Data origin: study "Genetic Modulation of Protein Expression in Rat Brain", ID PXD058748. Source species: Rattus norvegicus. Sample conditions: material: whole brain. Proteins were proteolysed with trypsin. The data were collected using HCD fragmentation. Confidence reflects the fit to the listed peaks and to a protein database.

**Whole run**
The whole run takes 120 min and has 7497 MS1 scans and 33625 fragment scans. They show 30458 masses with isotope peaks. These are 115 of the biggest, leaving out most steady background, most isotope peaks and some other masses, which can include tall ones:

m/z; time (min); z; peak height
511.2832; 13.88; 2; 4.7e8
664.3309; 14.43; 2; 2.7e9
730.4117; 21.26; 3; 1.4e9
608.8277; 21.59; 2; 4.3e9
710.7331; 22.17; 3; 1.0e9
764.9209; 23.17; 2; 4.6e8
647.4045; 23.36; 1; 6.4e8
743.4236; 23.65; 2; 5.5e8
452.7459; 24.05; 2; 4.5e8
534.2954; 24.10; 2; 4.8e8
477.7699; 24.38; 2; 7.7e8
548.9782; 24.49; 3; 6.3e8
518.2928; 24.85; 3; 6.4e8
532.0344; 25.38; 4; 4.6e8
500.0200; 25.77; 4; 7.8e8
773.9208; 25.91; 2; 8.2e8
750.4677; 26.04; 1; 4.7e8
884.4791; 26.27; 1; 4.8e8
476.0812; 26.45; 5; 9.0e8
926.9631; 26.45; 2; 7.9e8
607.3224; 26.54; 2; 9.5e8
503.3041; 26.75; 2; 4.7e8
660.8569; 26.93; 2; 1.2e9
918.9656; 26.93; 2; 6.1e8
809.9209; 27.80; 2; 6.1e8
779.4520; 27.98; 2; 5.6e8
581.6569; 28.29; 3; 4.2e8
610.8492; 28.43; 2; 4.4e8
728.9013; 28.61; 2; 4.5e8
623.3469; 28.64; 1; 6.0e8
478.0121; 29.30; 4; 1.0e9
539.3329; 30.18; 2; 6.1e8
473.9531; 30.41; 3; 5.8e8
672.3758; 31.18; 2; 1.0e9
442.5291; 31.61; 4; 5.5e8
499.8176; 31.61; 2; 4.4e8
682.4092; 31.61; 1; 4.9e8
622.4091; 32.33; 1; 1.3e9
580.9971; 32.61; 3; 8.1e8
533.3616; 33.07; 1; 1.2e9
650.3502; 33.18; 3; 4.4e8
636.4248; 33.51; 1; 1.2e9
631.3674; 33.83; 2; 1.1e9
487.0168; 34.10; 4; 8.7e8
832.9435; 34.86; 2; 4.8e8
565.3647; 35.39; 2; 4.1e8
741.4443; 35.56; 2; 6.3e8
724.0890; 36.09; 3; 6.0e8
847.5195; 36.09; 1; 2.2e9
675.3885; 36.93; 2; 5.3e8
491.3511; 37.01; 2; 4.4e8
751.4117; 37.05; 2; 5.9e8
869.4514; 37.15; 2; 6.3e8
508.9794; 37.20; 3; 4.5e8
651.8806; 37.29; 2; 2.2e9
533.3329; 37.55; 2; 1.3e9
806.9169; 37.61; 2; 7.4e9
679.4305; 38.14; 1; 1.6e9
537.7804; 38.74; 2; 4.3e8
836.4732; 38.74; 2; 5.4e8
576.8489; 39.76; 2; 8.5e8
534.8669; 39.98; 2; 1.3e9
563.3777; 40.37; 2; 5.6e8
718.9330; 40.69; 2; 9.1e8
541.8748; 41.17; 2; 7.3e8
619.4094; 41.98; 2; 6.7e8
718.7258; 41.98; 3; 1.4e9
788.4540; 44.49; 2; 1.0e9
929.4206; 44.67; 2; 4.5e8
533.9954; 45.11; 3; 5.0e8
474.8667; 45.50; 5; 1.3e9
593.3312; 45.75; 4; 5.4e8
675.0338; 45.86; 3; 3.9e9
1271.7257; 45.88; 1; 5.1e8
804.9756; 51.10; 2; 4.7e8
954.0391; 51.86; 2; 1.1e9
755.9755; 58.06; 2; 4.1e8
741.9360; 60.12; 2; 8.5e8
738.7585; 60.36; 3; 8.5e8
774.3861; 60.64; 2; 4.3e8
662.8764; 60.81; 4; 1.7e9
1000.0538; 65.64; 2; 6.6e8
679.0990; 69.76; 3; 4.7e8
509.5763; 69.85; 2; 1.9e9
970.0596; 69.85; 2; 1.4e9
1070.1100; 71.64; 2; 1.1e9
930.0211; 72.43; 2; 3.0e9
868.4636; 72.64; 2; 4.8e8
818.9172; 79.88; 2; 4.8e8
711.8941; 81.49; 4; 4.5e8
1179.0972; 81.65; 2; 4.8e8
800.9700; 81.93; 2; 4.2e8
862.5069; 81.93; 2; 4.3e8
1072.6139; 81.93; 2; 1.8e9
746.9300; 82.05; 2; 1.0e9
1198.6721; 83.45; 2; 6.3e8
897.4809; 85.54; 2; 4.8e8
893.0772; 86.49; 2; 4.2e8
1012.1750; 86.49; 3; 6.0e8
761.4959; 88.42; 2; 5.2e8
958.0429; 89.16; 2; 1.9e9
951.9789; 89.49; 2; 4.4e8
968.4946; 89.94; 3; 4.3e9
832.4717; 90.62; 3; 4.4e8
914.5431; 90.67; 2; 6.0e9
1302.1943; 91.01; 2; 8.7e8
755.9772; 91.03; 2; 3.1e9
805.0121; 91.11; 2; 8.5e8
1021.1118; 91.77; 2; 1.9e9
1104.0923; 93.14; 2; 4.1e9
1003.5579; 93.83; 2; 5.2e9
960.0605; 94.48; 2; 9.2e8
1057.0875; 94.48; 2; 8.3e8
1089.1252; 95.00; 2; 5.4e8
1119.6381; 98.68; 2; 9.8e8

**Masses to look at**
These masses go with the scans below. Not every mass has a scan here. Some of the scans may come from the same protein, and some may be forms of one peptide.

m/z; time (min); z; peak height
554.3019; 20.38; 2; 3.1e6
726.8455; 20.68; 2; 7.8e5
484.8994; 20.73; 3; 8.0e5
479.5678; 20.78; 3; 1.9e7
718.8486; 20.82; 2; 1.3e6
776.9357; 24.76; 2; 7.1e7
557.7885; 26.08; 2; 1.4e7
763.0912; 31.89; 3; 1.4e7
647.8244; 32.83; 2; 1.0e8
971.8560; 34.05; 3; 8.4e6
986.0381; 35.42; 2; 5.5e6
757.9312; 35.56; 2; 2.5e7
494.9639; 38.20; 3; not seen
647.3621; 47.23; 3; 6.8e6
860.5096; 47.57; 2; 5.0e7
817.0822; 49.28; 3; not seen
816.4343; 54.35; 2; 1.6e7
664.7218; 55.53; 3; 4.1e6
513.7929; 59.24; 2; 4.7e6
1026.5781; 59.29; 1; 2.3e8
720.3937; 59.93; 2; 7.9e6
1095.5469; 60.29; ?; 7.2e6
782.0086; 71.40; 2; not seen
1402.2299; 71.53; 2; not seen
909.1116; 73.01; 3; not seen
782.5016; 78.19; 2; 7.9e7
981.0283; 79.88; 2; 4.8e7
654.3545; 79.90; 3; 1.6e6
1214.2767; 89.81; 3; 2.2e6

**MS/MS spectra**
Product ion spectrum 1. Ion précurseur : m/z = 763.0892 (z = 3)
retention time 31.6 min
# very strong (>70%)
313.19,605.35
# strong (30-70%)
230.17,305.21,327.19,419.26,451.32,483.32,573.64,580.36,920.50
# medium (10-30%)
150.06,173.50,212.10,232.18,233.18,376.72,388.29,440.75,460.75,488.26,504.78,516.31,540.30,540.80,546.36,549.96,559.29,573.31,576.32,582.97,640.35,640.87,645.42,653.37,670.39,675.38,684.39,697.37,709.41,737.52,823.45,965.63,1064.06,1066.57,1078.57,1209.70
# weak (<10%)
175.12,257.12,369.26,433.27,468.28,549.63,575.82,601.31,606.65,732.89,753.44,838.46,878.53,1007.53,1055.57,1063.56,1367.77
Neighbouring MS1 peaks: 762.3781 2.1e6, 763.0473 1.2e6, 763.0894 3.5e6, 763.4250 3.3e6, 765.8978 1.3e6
Ranking:
- (+304.21)-K(+304.21)LDEDASPNEEK(+304.21) | confident
Source protein: Kinesin light chain (Klc2, A0A8I5Y868)
Peak labels: 305.21 (cleaved tag) | 369.26 (b1^2) | 451.32 (y1) | 460.75 (y5^2) | 483.32 (b3^2) | 580.36 (y2) | 605.35 (b5^2) | 640.87 (b6^2) | 675.38 (b7-H2O^2) | 684.39 (b7^2) | 709.41 (y3) | 737.52 (b1) | 823.45 (y4) | 920.50 (y5) | 965.63 (b3) | 1007.53 (y6) | 1078.57 (y7) | 1209.70 (b5) | 1367.77 (b7)

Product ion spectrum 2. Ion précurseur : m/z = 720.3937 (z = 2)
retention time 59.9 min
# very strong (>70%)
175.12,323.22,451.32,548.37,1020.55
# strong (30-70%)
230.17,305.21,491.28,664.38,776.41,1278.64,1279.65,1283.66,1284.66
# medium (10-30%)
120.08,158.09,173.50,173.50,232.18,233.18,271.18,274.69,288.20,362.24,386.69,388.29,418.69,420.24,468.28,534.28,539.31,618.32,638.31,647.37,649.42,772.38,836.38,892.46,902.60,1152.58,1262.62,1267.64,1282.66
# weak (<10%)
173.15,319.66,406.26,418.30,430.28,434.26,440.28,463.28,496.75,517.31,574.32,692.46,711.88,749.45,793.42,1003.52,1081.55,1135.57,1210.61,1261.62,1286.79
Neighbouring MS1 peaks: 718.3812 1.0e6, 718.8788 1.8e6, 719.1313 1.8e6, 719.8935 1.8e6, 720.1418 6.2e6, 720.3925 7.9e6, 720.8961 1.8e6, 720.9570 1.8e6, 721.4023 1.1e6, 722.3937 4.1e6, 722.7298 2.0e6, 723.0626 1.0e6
Ranking:
- (+304.21)-DNLEFSAALR | confident
Source protein: ATP-binding cassette, subfamily G (WHITE), member 3-like 3 (Abcg3l2, A0A0G2JTZ9)
Peak labels: 120.08 (F immonium) | 158.09 (y1-NH3) | 175.12 (y1) | 271.18 (y2-NH3) | 288.20 (y2) | 305.21 (cleaved tag) | 420.24 (b1) | 430.28 (y4) | 517.31 (y5) | 534.28 (b2) | 647.37 (b3) | 664.38 (y6) | 711.88 (precursor-NH3^2) | 776.41 (b4) | 793.42 (y7) | 1003.52 (y9-NH3) | 1020.55 (y9) | 1081.55 (b7) | 1152.58 (b8)

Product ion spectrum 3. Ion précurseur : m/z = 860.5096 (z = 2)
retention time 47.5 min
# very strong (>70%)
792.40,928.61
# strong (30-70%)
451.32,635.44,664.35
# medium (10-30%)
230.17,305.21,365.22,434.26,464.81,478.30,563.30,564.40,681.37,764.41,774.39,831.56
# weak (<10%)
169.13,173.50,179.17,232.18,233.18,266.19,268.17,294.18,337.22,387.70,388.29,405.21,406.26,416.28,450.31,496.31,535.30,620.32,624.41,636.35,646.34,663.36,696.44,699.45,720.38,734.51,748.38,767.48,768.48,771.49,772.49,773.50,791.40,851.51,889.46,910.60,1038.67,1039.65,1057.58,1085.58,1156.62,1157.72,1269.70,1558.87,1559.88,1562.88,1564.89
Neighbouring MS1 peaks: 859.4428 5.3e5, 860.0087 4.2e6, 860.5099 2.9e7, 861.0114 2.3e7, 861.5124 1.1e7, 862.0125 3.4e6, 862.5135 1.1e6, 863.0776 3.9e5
Ranking:
- (+304.21)-EETQPPVALK(+304.21) | confident
Source protein: SERPINE1 mRNA-binding protein 1 (Serbp1, Q6AXS5)
Peak labels: 268.17 (PVA internal) | 294.18 (PPV internal) | 305.21 (cleaved tag) | 365.22 (PPVA internal) | 406.26 (a1) | 416.28 (y5^2) | 434.26 (b1) | 451.32 (y1) | 464.81 (y6^2) | 478.30 (PPVAL internal) | 535.30 (a2) | 563.30 (b2) | 564.40 (y2) | 635.44 (y3) | 636.35 (a3) | 646.34 (b3-H2O) | 664.35 (b3) | 734.51 (y4) | 764.41 (a4) | 774.39 (b4-H2O) | 792.40 (b4) | 831.56 (y5) | 851.51 (precursor-H2O^2) | 889.46 (b5) | 928.61 (y6) | 1039.65 (y7-NH3) | 1057.58 (a7) | 1085.58 (b7) | 1156.62 (b8) | 1157.72 (y8) | 1269.70 (b9)

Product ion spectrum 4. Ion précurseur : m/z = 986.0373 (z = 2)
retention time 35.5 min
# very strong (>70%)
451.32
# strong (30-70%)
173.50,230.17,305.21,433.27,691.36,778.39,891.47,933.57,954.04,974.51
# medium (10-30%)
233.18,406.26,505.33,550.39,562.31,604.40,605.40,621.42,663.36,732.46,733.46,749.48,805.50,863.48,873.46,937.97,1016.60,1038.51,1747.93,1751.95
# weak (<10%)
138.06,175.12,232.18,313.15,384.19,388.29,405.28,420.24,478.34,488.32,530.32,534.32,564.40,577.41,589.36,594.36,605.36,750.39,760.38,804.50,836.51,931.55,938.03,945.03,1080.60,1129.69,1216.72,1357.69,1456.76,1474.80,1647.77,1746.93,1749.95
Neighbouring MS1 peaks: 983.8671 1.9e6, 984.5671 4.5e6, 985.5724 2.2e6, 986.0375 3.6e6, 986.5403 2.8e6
Ranking:
- (+304.21)-QEESLM(+15.99)PSQAVK(+304.21) | confident
Source protein: EH domain-containing protein 1 (Ehd1, Q641Z6)
Peak labels: 305.21 (cleaved tag) | 313.15 (PSQ internal) | 384.19 (PSQA internal) | 405.28 (a1) | 433.27 (b1) | 451.32 (y1) | 534.32 (a2) | 550.39 (y2) | 562.31 (b2) | 604.40 (y3-NH3) | 621.42 (y3) | 663.36 (a3) | 691.36 (b3) | 732.46 (y4-NH3) | 749.48 (y4) | 750.39 (a4) | 760.38 (b4-H2O) | 778.39 (b4) | 836.51 (y5) | 863.48 (a5) | 873.46 (b5-H2O) | 891.47 (b5) | 933.57 (y6) | 954.04 (precursor-CH4SO^2) | 974.51 (b6-CH4SO) | 1016.60 (y7-CH4SO) | 1038.51 (b6) | 1080.60 (y7) | 1129.69 (y8-CH4SO) | 1216.72 (y9-CH4SO) | 1357.69 (b10-CH4SO) | 1456.76 (b11-CH4SO) | 1474.80 (y11-CH4SO)

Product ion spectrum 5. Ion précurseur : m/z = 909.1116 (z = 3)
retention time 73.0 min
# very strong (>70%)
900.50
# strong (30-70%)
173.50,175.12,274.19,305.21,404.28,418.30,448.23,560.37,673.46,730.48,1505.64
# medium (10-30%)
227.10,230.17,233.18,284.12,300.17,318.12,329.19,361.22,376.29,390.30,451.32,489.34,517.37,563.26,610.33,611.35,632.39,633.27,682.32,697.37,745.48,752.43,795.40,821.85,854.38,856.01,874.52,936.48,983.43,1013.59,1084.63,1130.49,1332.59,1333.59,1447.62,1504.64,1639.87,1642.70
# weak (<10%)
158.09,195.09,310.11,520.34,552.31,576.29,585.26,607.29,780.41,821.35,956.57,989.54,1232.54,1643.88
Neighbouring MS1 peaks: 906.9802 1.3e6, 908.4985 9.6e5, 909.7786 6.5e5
Ranking:
- (+304.21)-LAALGPEGAHGDTTFEYQDLC(+57.02)R | confident
Source protein: Receptor-type tyrosine-protein phosphatase-like N (Ptprn, Q63259)
Peak labels: 158.09 (y1-NH3) | 175.12 (y1) | 195.09 (HG internal) | 227.10 (PE internal) | 284.12 (GPE internal) | 305.21 (cleaved tag) | 310.11 (HGD internal) | 318.12 (y2-NH3) | 390.30 (a1) | 418.30 (b1) | 448.23 (y3) | 489.34 (b2) | 560.37 (b3) | 563.26 (y4) | 611.35 (b10^2) | 673.46 (b4) | 697.37 (b12^2) | 730.48 (b5) | 821.35 (y13^2) | 821.85 (y13^2+i) | 854.38 (y6) | 936.48 (b16^2) | 956.57 (b7) | 983.43 (y7) | 1013.59 (b8) | 1084.63 (b9) | 1130.49 (y8) | 1332.59 (y10) | 1333.59 (y10+i) | 1447.62 (y11) | 1504.64 (y12) | 1505.64 (y12+i)

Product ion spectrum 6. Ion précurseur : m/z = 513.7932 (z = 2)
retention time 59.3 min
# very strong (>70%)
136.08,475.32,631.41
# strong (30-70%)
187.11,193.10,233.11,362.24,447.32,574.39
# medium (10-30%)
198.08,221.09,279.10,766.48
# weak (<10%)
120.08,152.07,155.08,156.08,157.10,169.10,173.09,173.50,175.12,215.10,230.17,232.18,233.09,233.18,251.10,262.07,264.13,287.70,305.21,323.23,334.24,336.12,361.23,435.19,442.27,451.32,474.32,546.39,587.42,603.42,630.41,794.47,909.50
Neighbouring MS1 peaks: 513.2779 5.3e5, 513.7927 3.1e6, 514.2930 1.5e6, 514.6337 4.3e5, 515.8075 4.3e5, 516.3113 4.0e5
Ranking:
- (+304.21)-GIVGYDV | confident
Source protein: ATP synthase F(0) complex subunit g, mitochondrial (Atp5mg, Q6PDU7)
Peak labels: 136.08 (Y immonium) | 157.10 (VG internal) | 193.10 (GY-CO internal) | 215.10 (y2-H2O) | 221.09 (GY internal) | 233.11 (y2) | 251.10 (YD-CO internal) | 279.10 (YD internal) | 305.21 (cleaved tag) | 334.24 (a1) | 336.12 (GYD internal) | 362.24 (b1) | 435.19 (y4-H2O) | 447.32 (a2) | 475.32 (b2) | 546.39 (a3) | 574.39 (b3) | 603.42 (a4) | 631.41 (b4) | 766.48 (a5) | 794.47 (b5) | 909.50 (b6)

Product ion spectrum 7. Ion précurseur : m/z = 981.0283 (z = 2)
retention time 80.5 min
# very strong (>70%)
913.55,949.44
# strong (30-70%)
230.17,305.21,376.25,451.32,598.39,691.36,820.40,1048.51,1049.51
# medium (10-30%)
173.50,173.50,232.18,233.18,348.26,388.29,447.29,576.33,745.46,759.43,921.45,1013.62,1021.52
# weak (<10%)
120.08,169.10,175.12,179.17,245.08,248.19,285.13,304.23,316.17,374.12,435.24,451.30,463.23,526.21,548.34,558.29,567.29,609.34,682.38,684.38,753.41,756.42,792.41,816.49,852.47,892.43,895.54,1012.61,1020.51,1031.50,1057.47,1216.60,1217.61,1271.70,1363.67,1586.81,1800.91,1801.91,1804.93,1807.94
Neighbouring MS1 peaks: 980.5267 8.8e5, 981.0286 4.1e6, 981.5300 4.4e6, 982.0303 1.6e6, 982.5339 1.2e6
Ranking:
- (+304.21)-AAEDEEVPAFFK(+304.21) | confident
Source protein: Dihydropyrimidinase-related protein 2 (Dpysl2, A0A8I6ANE0)
Peak labels: 120.08 (F immonium) | 169.10 (PA internal) | 245.08 (ED internal) | 305.21 (cleaved tag) | 316.17 (PAF internal) | 348.26 (a1) | 374.12 (EDE internal) | 376.25 (b1) | 447.29 (b2) | 451.32 (y1) | 463.23 (PAFF internal) | 548.34 (a3) | 576.33 (b3) | 598.39 (y2) | 691.36 (b4) | 745.46 (y3) | 792.41 (a5) | 816.49 (y4) | 820.40 (b5) | 913.55 (y5) | 921.45 (a6) | 949.44 (b6) | 1012.61 (y6) | 1020.51 (a7) | 1048.51 (b7) | 1049.51 (b7+i) | 1216.60 (b9) | 1217.61 (b9+i) | 1363.67 (b10)

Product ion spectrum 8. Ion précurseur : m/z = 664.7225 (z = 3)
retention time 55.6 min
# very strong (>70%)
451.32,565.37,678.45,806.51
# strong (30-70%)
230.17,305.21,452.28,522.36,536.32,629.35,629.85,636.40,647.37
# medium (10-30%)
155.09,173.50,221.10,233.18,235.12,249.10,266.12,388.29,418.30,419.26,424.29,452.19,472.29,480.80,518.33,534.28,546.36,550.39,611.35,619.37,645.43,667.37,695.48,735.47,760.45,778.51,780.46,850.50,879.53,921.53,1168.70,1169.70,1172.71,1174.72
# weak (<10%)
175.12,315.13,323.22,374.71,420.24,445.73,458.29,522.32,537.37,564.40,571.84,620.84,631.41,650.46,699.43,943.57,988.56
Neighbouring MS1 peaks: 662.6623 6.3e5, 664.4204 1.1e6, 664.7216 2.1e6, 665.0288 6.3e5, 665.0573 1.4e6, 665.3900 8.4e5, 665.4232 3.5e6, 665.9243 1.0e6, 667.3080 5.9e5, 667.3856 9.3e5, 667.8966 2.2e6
Ranking:
- (+304.21)-FLLQHQADVNAK(+304.21) | confident
Source protein: Ankyrin 1 (Ank1, A0A8I5ZJ94)
Peak labels: 266.12 (QH internal) | 305.21 (cleaved tag) | 315.13 (QAD internal) | 424.29 (a1) | 451.32 (y1) | 452.19 (HQAD internal) | 452.28 (b1) | 472.29 (b5^2) | 522.36 (y2) | 536.32 (b6^2) | 537.37 (a2) | 565.37 (b2) | 571.84 (b7^2) | 619.37 (y3-NH3) | 620.84 (b8-NH3^2) | 629.35 (b8^2) | 629.85 (b8^2+i) | 636.40 (y3) | 650.46 (a3) | 678.45 (b3) | 735.47 (y4) | 778.51 (a4) | 806.51 (b4) | 850.50 (y5) | 921.53 (y6) | 943.57 (b5)

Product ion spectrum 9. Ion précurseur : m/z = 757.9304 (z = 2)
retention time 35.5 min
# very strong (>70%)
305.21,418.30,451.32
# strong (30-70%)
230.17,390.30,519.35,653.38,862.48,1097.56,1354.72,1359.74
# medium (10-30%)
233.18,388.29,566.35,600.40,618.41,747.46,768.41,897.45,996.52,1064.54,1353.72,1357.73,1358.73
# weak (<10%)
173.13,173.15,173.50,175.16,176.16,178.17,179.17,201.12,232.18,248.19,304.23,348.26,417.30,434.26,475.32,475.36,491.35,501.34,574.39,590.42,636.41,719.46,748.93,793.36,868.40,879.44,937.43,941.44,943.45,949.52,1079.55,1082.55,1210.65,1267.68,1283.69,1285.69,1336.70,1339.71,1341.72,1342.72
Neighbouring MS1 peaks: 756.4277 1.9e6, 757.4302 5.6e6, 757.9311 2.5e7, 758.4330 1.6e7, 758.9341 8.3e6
Ranking:
- (+304.21)-ITVEDSDK(+304.21) | confident
Source protein: RCG39494, isoform CRA_b (rCG_39494, A6I6V5)
Peak labels: 173.13 (TV-CO internal) | 201.12 (TV internal) | 305.21 (cleaved tag) | 390.30 (a1) | 418.30 (b1) | 451.32 (y1) | 491.35 (a2) | 501.34 (b2-H2O) | 519.35 (b2) | 566.35 (y2) | 590.42 (a3) | 600.40 (b3-H2O) | 618.41 (b3) | 653.38 (y3) | 719.46 (a4) | 747.46 (b4) | 748.93 (precursor-H2O^2) | 768.41 (y4) | 862.48 (b5) | 879.44 (y5-H2O) | 897.45 (y5) | 949.52 (b6) | 996.52 (y6) | 1064.54 (b7) | 1079.55 (y7-H2O) | 1097.56 (y7)

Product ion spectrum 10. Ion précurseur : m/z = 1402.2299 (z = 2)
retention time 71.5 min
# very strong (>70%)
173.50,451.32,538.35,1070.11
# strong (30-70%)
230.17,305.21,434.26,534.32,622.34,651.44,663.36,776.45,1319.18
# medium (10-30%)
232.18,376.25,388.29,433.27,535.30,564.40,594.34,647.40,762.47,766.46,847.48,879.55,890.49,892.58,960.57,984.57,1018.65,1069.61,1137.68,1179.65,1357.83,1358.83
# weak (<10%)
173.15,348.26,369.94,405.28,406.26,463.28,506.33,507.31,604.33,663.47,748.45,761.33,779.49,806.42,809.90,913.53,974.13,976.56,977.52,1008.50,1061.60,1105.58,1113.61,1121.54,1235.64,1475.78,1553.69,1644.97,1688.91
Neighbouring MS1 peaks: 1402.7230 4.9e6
Ranking:
- (+304.21)-ETSPSSNNSSEELSSALQLSK(+304.21) | confident
Source protein: N-terminal EF-hand calcium-binding protein 1 (Necab1, Q9ESB5)
Peak labels: 305.21 (cleaved tag) | 406.26 (a1) | 434.26 (b1) | 451.32 (y1) | 507.31 (a2) | 535.30 (b2) | 538.35 (y2) | 594.34 (a3) | 604.33 (b3-H2O) | 622.34 (b3) | 651.44 (y3) | 762.47 (y4-NH3) | 779.49 (y4) | 806.42 (b5) | 892.58 (y5) | 1121.54 (b8) | 1137.68 (y8) | 1553.69 (b12)

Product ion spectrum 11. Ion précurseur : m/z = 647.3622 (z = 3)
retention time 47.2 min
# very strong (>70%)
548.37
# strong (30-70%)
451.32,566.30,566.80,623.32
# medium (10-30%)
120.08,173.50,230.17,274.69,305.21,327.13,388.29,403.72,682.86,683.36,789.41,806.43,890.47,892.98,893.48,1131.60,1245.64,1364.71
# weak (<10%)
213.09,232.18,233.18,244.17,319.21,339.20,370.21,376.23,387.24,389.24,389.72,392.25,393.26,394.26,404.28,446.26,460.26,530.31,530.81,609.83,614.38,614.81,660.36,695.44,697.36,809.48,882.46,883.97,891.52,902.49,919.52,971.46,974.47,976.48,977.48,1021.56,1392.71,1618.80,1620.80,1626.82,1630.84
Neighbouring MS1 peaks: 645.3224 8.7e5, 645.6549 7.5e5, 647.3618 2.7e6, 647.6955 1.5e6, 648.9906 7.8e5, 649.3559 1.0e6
Ranking:
- (+304.21)-SREELPDNFPK(+304.21) | confident
Source protein: Guanylate cyclase soluble subunit alpha-2 (Gucy1a2, Q9WVI4)
Peak labels: 120.08 (F immonium) | 213.09 (PD internal) | 274.69 (y2^2) | 305.21 (cleaved tag) | 327.13 (PDN internal) | 339.20 (b3^2) | 392.25 (b1) | 403.72 (b4^2) | 451.32 (y1) | 460.26 (b5^2) | 548.37 (y2) | 566.30 (b7^2) | 566.80 (b7^2+i) | 614.81 (b8-NH3^2) | 623.32 (b8^2) | 660.36 (b3-NH3) | 695.44 (y3) | 789.41 (b4-NH3) | 806.43 (b4) | 809.48 (y4) | 891.52 (a5) | 902.49 (b5-NH3) | 919.52 (b5) | 1021.56 (y6) | 1131.60 (b7) | 1245.64 (b8) | 1364.71 (a9) | 1392.71 (b9)

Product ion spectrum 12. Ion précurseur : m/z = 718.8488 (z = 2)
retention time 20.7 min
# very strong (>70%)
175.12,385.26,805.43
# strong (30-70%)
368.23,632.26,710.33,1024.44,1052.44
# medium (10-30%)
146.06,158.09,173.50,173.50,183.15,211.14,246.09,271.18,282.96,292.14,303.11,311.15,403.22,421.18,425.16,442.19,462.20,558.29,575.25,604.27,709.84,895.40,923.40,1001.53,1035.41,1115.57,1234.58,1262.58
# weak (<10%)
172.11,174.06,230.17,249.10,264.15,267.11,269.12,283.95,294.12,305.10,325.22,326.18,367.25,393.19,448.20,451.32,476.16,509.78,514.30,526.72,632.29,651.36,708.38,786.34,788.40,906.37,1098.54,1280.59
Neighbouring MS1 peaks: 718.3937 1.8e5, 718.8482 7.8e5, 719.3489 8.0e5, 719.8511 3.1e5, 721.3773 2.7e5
Ranking:
- (+42.01)-MMNGRPGHEPLR | confident
Source protein: NADH dehydrogenase [ubiquinone] 1 subunit C2 (Ndufc2, A6I691)
Peak labels: 146.06 (a1) | 158.09 (y1-NH3) | 174.06 (b1) | 175.12 (y1) | 183.15 (PL-CO internal) | 211.14 (PL internal) | 246.09 (MN internal) | 249.10 (HE-H2O internal) | 267.11 (HE internal) | 271.18 (y2-NH3) | 292.14 (PGH internal) | 303.11 (MNG internal) | 305.10 (b2) | 367.25 (y3-H2O) | 368.23 (y3-NH3) | 385.26 (y3) | 403.22 (y7^2) | 421.18 (PGHE internal) | 462.20 (b8^2) | 476.16 (b4) | 509.78 (y9^2) | 514.30 (y4) | 526.72 (b9^2) | 558.29 (y10-NH3^2) | 575.25 (b10^2) | 604.27 (a5) | 632.26 (b5) | 651.36 (y5) | 708.38 (y6) | 709.84 (precursor-H2O^2) | 710.33 (precursor-NH3^2) | 786.34 (b7) | 788.40 (y7-NH3) | 805.43 (y7) | 895.40 (a8) | 906.37 (b8-NH3) | 923.40 (b8) | 1001.53 (y9-NH3) | 1024.44 (a9) | 1035.41 (b9-NH3) | 1052.44 (b9) | 1115.57 (y10-NH3) | 1234.58 (a11) | 1262.58 (b11)

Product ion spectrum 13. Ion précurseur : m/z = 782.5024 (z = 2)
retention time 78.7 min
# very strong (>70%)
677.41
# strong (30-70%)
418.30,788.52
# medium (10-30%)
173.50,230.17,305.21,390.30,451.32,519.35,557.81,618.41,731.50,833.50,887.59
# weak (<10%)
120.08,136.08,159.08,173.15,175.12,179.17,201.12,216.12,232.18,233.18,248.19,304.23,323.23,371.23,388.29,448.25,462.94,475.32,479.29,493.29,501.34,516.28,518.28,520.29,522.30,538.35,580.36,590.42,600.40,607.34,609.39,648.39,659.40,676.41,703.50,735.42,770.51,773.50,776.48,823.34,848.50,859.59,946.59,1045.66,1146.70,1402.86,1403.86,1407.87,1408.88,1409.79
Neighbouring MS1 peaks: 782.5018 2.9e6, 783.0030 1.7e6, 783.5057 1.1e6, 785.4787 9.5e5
Ranking:
- (+304.21)-LISLRPEK(+304.21) | likely
Source protein: SEA domain-containing protein (Muc16, A0ABK0M105), if the peptide is right
Peak labels: 201.12 (IS internal) | 305.21 (cleaved tag) | 390.30 (a1) | 418.30 (b1) | 451.32 (y1) | 580.36 (y2) | 590.42 (a3) | 600.40 (b3-H2O) | 618.41 (b3) | 659.40 (y3-H2O) | 677.41 (y3) | 703.50 (a4) | 731.50 (b4) | 773.50 (precursor-H2O^2)

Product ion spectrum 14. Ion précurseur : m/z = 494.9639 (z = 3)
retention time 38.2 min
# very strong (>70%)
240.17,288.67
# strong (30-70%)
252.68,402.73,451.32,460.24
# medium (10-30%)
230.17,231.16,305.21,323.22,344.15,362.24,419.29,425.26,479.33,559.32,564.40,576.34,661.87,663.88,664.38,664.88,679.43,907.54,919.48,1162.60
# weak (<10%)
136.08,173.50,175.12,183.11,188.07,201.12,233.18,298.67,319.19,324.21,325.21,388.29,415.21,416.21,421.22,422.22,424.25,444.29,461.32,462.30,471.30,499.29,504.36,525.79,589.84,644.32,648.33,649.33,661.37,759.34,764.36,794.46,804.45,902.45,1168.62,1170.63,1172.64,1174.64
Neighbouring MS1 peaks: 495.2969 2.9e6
Ranking:
- (+304.21)-RDLDDLK(+304.21) | confident
Source protein: Sodium/potassium-transporting ATPase subunit alpha-3 (Atp1a3, P06687)
Peak labels: 231.16 (b1^2) | 288.67 (b2^2) | 305.21 (cleaved tag) | 344.15 (DLD internal) | 402.73 (b4^2) | 451.32 (y1) | 460.24 (b5^2) | 461.32 (b1) | 559.32 (b2-NH3) | 564.40 (y2) | 576.34 (b2) | 679.43 (y3) | 794.46 (y4) | 804.45 (b4) | 902.45 (b5-NH3) | 907.54 (y5) | 919.48 (b5)

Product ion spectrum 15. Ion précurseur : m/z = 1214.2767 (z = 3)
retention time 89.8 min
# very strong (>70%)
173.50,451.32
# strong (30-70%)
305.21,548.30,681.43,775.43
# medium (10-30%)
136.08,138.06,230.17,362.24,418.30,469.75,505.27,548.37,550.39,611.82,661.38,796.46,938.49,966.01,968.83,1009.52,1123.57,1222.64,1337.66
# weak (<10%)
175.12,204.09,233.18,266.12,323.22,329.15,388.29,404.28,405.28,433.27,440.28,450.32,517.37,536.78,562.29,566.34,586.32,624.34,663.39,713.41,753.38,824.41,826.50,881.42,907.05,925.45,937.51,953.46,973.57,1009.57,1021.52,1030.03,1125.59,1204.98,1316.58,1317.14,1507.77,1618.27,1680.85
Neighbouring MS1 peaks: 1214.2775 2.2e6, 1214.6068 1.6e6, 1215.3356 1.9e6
Ranking:
- (+304.21)-GADINYANVDGLTALHQAC(+57.02)IDDNVDMVK(+304.21) | confident
Source protein: Protein phosphatase 1 regulatory subunit 12A (Ppp1r12a, Q10728)
Peak labels: 136.08 (Y immonium) | 266.12 (HQ internal) | 305.21 (cleaved tag) | 329.15 (NVD internal) | 362.24 (b1) | 405.28 (a2) | 433.27 (b2) | 451.32 (y1) | 548.30 (b3) | 550.39 (y2) | 661.38 (b4) | 681.43 (y3) | 775.43 (b5) | 796.46 (y4) | 938.49 (b6) | 1009.52 (b7) | 1009.57 (y6) | 1123.57 (b8) | 1222.64 (b9) | 1337.66 (b10) | 1507.77 (b12)

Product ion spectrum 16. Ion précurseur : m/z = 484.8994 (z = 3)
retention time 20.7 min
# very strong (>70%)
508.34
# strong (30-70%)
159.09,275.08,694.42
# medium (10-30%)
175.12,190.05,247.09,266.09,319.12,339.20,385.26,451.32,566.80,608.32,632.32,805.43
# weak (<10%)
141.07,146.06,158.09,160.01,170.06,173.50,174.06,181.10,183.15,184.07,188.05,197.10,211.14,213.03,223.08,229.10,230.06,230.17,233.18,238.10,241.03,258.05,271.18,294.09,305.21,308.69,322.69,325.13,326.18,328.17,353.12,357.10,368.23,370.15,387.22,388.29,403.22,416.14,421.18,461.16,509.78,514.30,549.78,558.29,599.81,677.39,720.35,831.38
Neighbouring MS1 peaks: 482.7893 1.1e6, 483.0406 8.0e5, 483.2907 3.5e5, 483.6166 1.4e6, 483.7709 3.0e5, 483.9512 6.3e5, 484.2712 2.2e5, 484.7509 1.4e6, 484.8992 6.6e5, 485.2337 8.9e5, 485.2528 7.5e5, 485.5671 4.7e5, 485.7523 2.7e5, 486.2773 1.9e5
Relative to scan 12, this peptide measures about 15.99 Da heavier. Recurring here: that scan's y1, y3, y4, y7, y7^2 and y9^2. Shifted by that mass: that scan's b1 to 190.05.
Ranking:
- (+42.01)-M(+15.99)MNGRPGHEPLR | probable
Source protein: NADH dehydrogenase [ubiquinone] 1 subunit C2 (Ndufc2, A6I691)
Peak labels: 158.09 (y1-NH3) | 175.12 (y1) | 190.05 (b1) | 271.18 (y2-NH3) | 326.18 (y5^2) | 328.17 (NGR internal) | 368.23 (y3-NH3) | 385.26 (y3) | 403.22 (y7^2) | 421.18 (PGHE internal) | 509.78 (y9^2) | 514.30 (y4) | 558.29 (y10-NH3^2) | 566.80 (y10^2) | 632.32 (y11^2) | 805.43 (y7)

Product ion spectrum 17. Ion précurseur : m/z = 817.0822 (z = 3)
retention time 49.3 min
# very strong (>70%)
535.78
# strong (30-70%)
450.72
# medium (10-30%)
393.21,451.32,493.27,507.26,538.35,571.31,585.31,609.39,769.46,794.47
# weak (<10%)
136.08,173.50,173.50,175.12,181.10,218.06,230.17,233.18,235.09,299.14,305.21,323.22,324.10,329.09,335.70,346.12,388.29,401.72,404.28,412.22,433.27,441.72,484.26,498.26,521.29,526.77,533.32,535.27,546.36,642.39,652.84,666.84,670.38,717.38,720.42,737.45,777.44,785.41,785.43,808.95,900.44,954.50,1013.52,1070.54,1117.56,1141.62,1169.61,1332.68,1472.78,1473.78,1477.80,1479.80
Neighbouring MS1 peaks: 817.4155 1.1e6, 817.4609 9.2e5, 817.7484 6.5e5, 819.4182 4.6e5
Ranking:
- (+304.21)-VEHDDLGVYYC(+57.02)GQASK(+304.21) | confident
Source protein: Ig-like domain-containing protein (A0ABK0LDV7)
Peak labels: 136.08 (Y immonium) | 218.06 (C(+57.02)G internal) | 305.21 (cleaved tag) | 324.10 (YC(+57.02) internal) | 335.70 (b3^2) | 346.12 (C(+57.02)GQ internal) | 393.21 (b4^2) | 404.28 (b1) | 441.72 (b5-H2O^2) | 450.72 (b5^2) | 451.32 (y1) | 498.26 (b6-H2O^2) | 507.26 (b6^2) | 526.77 (b7-H2O^2) | 533.32 (b2) | 535.78 (b7^2) | 538.35 (y2) | 585.31 (b8^2) | 609.39 (y3) | 642.39 (a3) | 666.84 (b9^2) | 670.38 (b3) | 720.42 (y4-NH3) | 737.45 (y4) | 777.44 (y5-NH3) | 785.41 (b4) | 794.47 (y5) | 900.44 (b5) | 954.50 (y6) | 1013.52 (b6) | 1070.54 (b7) | 1117.56 (y7) | 1141.62 (a8) | 1169.61 (b8) | 1332.68 (b9)

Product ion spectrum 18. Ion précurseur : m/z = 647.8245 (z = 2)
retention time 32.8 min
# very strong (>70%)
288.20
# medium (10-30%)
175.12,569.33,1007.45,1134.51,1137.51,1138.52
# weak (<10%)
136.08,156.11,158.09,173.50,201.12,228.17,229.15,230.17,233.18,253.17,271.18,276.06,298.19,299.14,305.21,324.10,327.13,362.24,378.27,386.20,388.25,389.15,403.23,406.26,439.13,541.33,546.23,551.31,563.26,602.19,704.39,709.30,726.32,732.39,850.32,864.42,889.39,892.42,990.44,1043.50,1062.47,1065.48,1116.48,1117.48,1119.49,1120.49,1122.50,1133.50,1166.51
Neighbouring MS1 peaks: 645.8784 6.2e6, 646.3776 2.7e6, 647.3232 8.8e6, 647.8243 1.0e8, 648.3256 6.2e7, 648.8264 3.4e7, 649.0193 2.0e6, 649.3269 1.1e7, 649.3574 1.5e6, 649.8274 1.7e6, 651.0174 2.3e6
Ranking:
- (+304.21)-TYYC(+57.02)DLR | confident
Source protein: Mitochondrial carrier 2 (Mtch2, A0A8I6AK45)
Peak labels: 136.08 (Y immonium) | 158.09 (y1-NH3) | 175.12 (y1) | 271.18 (y2-NH3) | 276.06 (C(+57.02)D internal) | 288.20 (y2) | 299.14 (YY-CO internal) | 305.21 (cleaved tag) | 324.10 (YC(+57.02) internal) | 327.13 (YY internal) | 378.27 (a1) | 386.20 (y3-NH3) | 389.15 (C(+57.02)DL internal) | 403.23 (y3) | 406.26 (b1) | 439.13 (YC(+57.02)D internal) | 541.33 (a2) | 546.23 (y4-NH3) | 551.31 (b2-H2O) | 563.26 (y4) | 569.33 (b2) | 602.19 (YYC(+57.02)D internal) | 704.39 (a3) | 709.30 (y5-NH3) | 726.32 (y5) | 732.39 (b3) | 864.42 (a4) | 889.39 (y6) | 892.42 (b4) | 1007.45 (b5)

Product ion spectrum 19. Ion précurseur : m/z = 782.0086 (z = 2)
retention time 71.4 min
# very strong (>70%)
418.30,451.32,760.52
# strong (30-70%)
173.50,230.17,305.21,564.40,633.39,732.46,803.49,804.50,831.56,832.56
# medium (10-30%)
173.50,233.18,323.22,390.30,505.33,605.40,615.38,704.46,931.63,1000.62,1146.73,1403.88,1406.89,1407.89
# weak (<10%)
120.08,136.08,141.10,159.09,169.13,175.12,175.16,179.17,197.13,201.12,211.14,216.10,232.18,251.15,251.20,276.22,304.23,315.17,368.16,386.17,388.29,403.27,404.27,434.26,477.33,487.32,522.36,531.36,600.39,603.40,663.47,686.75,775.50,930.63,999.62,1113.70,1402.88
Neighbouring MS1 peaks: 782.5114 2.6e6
Ranking:
- (+304.21)-LSQVAPVLK(+304.21) | confident
Source protein: Cysteine sulfinic acid decarboxylase (Csad, Q64611)
Peak labels: 169.13 (PV-CO internal) | 197.13 (PV internal) | 216.10 (SQ internal) | 305.21 (cleaved tag) | 315.17 (SQV internal) | 390.30 (a1) | 418.30 (b1) | 451.32 (y1) | 477.33 (a2) | 487.32 (b2-H2O) | 505.33 (b2) | 564.40 (y2) | 605.40 (a3) | 615.38 (b3-H2O) | 633.39 (b3) | 663.47 (y3) | 704.46 (a4) | 732.46 (b4) | 760.52 (y4) | 775.50 (a5) | 803.49 (b5) | 831.56 (y5) | 930.63 (y6) | 999.62 (b7)

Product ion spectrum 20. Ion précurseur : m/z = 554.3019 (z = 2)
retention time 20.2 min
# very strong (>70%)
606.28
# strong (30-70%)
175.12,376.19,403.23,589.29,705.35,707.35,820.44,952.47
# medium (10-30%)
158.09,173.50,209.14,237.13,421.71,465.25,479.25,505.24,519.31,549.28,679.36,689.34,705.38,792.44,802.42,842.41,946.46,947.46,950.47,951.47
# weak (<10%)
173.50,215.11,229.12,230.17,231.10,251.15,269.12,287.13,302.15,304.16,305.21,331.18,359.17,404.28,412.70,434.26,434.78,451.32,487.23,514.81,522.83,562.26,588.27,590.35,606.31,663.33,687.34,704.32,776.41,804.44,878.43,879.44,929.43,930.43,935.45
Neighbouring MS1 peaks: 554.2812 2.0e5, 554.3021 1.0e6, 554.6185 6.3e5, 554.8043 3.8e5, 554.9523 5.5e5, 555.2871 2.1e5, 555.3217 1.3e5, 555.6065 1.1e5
Ranking:
- (+304.21)-VDADVER | probable
Source protein: Protein FAM110B (Fam110b, Q5BJX5)
Peak labels: 158.09 (y1-NH3) | 175.12 (y1) | 287.13 (y2-NH3) | 304.16 (y2) | 305.21 (cleaved tag) | 403.23 (y3) | 404.28 (b1) | 519.31 (b2) | 589.29 (y5) | 590.35 (b3) | 704.32 (y6) | 705.38 (b4) | 804.44 (b5)

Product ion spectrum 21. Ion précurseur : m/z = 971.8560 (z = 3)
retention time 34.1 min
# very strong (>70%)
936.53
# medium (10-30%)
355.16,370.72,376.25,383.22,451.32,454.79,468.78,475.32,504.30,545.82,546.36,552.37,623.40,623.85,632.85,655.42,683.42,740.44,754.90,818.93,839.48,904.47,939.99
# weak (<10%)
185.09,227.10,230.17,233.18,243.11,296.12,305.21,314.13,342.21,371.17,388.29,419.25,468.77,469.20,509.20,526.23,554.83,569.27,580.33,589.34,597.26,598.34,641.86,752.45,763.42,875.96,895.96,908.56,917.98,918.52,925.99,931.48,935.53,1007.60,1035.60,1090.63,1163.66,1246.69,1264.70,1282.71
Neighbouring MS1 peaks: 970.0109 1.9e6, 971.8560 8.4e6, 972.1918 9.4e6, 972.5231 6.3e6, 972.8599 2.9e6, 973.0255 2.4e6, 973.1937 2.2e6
Ranking:
- (+304.21)-AVAHGPVATSSPEQNGAVPSEATK(+304.21) | confident
Source protein: Sodium- and chloride-dependent glycine transporter 1 (Slc6a9, P28572)
Peak labels: 185.09 (SP internal) | 227.10 (PE internal) | 243.11 (QN internal) | 296.12 (SPE-H2O internal) | 305.21 (cleaved tag) | 314.13 (SPE internal) | 342.21 (b4^2) | 355.16 (PEQ internal) | 370.72 (b5^2) | 371.17 (QNGA internal) | 376.25 (b1) | 419.25 (b6^2) | 451.32 (y1) | 468.77 (y6^2) | 468.78 (b7^2) | 469.20 (PEQN internal) | 475.32 (b2) | 504.30 (b8^2) | 526.23 (PEQNG internal) | 545.82 (b9-H2O^2) | 546.36 (b3) | 552.37 (y2) | 554.83 (b9^2) | 589.34 (b10-H2O^2) | 597.26 (PEQNGA internal) | 598.34 (b10^2) | 623.40 (y3) | 632.85 (b11-H2O^2) | 641.86 (b11^2) | 655.42 (a4) | 683.42 (b4) | 740.44 (b5) | 752.45 (y4) | 754.90 (b13^2) | 818.93 (b14^2) | 839.48 (y5) | 875.96 (b15^2) | 895.96 (b16-NH3^2) | 904.47 (b16^2) | 918.52 (y6-H2O) | 931.48 (b17-NH3^2) | 936.53 (y6) | 939.99 (b17^2) | 1007.60 (b8) | 1035.60 (y7) | 1090.63 (b9-H2O) | 1163.66 (y9) | 1264.70 (b11-H2O) | 1282.71 (b11)

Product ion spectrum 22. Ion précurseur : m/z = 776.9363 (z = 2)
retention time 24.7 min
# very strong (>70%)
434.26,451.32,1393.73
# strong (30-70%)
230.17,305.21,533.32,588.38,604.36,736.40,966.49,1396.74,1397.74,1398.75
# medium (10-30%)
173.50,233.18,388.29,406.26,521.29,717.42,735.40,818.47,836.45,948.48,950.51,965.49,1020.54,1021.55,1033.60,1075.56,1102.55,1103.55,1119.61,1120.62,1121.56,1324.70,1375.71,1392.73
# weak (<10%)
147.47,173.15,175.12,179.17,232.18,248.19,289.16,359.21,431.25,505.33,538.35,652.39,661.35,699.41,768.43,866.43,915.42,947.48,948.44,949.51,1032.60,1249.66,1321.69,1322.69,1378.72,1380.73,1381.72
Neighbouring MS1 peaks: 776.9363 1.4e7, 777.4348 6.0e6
Ranking:
- (+304.21)-EVAMTEHK(+304.21) | confident
Source protein: Sodium/potassium-transporting ATPase subunit alpha-3 (Atp1a3, P06687)
Peak labels: 305.21 (cleaved tag) | 406.26 (a1) | 434.26 (b1) | 451.32 (y1) | 505.33 (a2) | 533.32 (b2) | 588.38 (y2) | 604.36 (b3) | 699.41 (y3-H2O) | 717.42 (y3) | 735.40 (b4) | 818.47 (y4) | 836.45 (b5) | 947.48 (b6-H2O) | 948.48 (b6-H2O+i) | 949.51 (y5) | 965.49 (b6) | 1020.54 (y6) | 1102.55 (b7) | 1119.61 (y7)

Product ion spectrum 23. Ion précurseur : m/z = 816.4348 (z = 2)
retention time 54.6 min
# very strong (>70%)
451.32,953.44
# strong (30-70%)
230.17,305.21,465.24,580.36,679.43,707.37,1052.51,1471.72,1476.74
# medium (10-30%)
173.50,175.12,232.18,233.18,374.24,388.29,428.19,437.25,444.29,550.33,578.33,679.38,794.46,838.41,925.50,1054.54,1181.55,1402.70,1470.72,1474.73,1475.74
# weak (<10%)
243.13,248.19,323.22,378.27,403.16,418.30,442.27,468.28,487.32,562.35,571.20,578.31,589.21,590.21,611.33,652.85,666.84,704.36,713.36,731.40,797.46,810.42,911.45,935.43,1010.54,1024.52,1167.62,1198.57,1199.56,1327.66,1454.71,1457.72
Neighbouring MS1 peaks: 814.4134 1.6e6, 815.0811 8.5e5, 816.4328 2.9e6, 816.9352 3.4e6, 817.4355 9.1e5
Ranking:
- (+304.21)-C(+57.02)LEMDVEK(+304.21) | confident
Source protein: Serine/threonine-protein kinase PAK 2 (Pak2, Q64303) (or a close relative)
Peak labels: 243.13 (LE internal) | 305.21 (cleaved tag) | 437.25 (a1) | 451.32 (y1) | 465.24 (b1) | 550.33 (a2) | 562.35 (y2-H2O) | 578.33 (b2) | 580.36 (y2) | 679.38 (a3) | 679.43 (y3) | 707.37 (b3) | 794.46 (y4) | 810.42 (a4) | 838.41 (b4) | 925.50 (y5) | 935.43 (b5-H2O) | 953.44 (b5) | 1024.52 (a6) | 1052.51 (b6) | 1054.54 (y6) | 1167.62 (y7) | 1181.55 (b7)

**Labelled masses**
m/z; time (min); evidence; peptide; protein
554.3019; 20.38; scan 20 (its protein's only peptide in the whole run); (+304.21)-VDADVER; Fam110b (rests on one peptide)
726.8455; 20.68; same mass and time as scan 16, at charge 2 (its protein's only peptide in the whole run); (+42.01)-M(+15.99)MNGRPGHEPLR; Ndufc2 (rests on one peptide)
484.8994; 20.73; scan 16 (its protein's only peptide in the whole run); (+42.01)-M(+15.99)MNGRPGHEPLR; Ndufc2 (rests on one peptide)
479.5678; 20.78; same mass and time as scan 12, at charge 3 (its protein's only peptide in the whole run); (+42.01)-MMNGRPGHEPLR; Ndufc2 (rests on one peptide)
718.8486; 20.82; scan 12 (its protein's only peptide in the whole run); (+42.01)-MMNGRPGHEPLR; Ndufc2 (rests on one peptide)
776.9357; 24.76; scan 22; (+304.21)-EVAMTEHK(+304.21); Atp1a3
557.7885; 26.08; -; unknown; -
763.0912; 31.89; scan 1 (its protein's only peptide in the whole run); (+304.21)-K(+304.21)LDEDASPNEEK(+304.21); Klc2 (rests on one peptide)
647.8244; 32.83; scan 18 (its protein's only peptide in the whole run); (+304.21)-TYYC(+57.02)DLR; Mtch2 (rests on one peptide)
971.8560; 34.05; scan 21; (+304.21)-AVAHGPVATSSPEQNGAVPSEATK(+304.21); Slc6a9
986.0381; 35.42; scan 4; (+304.21)-QEESLM(+15.99)PSQAVK(+304.21); Ehd1
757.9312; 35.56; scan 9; (+304.21)-ITVEDSDK(+304.21); RCG39494, isoform CRA_b (A6I6V5)
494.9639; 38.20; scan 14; (+304.21)-RDLDDLK(+304.21); Atp1a3
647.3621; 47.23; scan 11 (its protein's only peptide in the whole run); (+304.21)-SREELPDNFPK(+304.21); Gucy1a2 (rests on one peptide)
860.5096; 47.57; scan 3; (+304.21)-EETQPPVALK(+304.21); Serbp1
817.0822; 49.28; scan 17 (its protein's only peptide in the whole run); (+304.21)-VEHDDLGVYYC(+57.02)GQASK(+304.21); Ig-like domain-containing protein (A0ABK0LDV7) (rests on one peptide)
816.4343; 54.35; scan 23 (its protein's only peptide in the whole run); (+304.21)-C(+57.02)LEMDVEK(+304.21); Pak2 (or a close relative) (rests on one peptide)
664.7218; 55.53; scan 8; (+304.21)-FLLQHQADVNAK(+304.21); Ank1
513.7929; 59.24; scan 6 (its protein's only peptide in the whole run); (+304.21)-GIVGYDV; Atp5mg (rests on one peptide)
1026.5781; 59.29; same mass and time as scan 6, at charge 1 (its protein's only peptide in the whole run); (+304.21)-GIVGYDV; Atp5mg (rests on one peptide)
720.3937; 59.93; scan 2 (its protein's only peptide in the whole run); (+304.21)-DNLEFSAALR; Abcg3l2 (rests on one peptide)
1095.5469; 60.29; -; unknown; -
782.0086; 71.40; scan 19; (+304.21)-LSQVAPVLK(+304.21); Csad
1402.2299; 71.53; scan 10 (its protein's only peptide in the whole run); (+304.21)-ETSPSSNNSSEELSSALQLSK(+304.21); Necab1 (rests on one peptide)
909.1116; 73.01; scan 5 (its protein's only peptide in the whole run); (+304.21)-LAALGPEGAHGDTTFEYQDLC(+57.02)R; Ptprn (rests on one peptide)
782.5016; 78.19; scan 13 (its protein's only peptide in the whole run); (+304.21)-LISLRPEK(+304.21) (uncertain); Muc16, if the peptide is right (rests on one peptide)
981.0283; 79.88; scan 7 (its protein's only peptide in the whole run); (+304.21)-AAEDEEVPAFFK(+304.21); Dpysl2 (rests on one peptide)
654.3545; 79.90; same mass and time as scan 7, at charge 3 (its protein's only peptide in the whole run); (+304.21)-AAEDEEVPAFFK(+304.21); Dpysl2 (rests on one peptide)
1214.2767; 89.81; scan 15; (+304.21)-GADINYANVDGLTALHQAC(+57.02)IDDNVDMVK(+304.21); Ppp1r12a

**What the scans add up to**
- Scans 14 and 22: 2 peptides of Sodium/potassium-transporting ATPase subunit alpha-3 (Atp1a3, P06687). These scans cover residues 20-26 and 28-35 of its 1013 residues.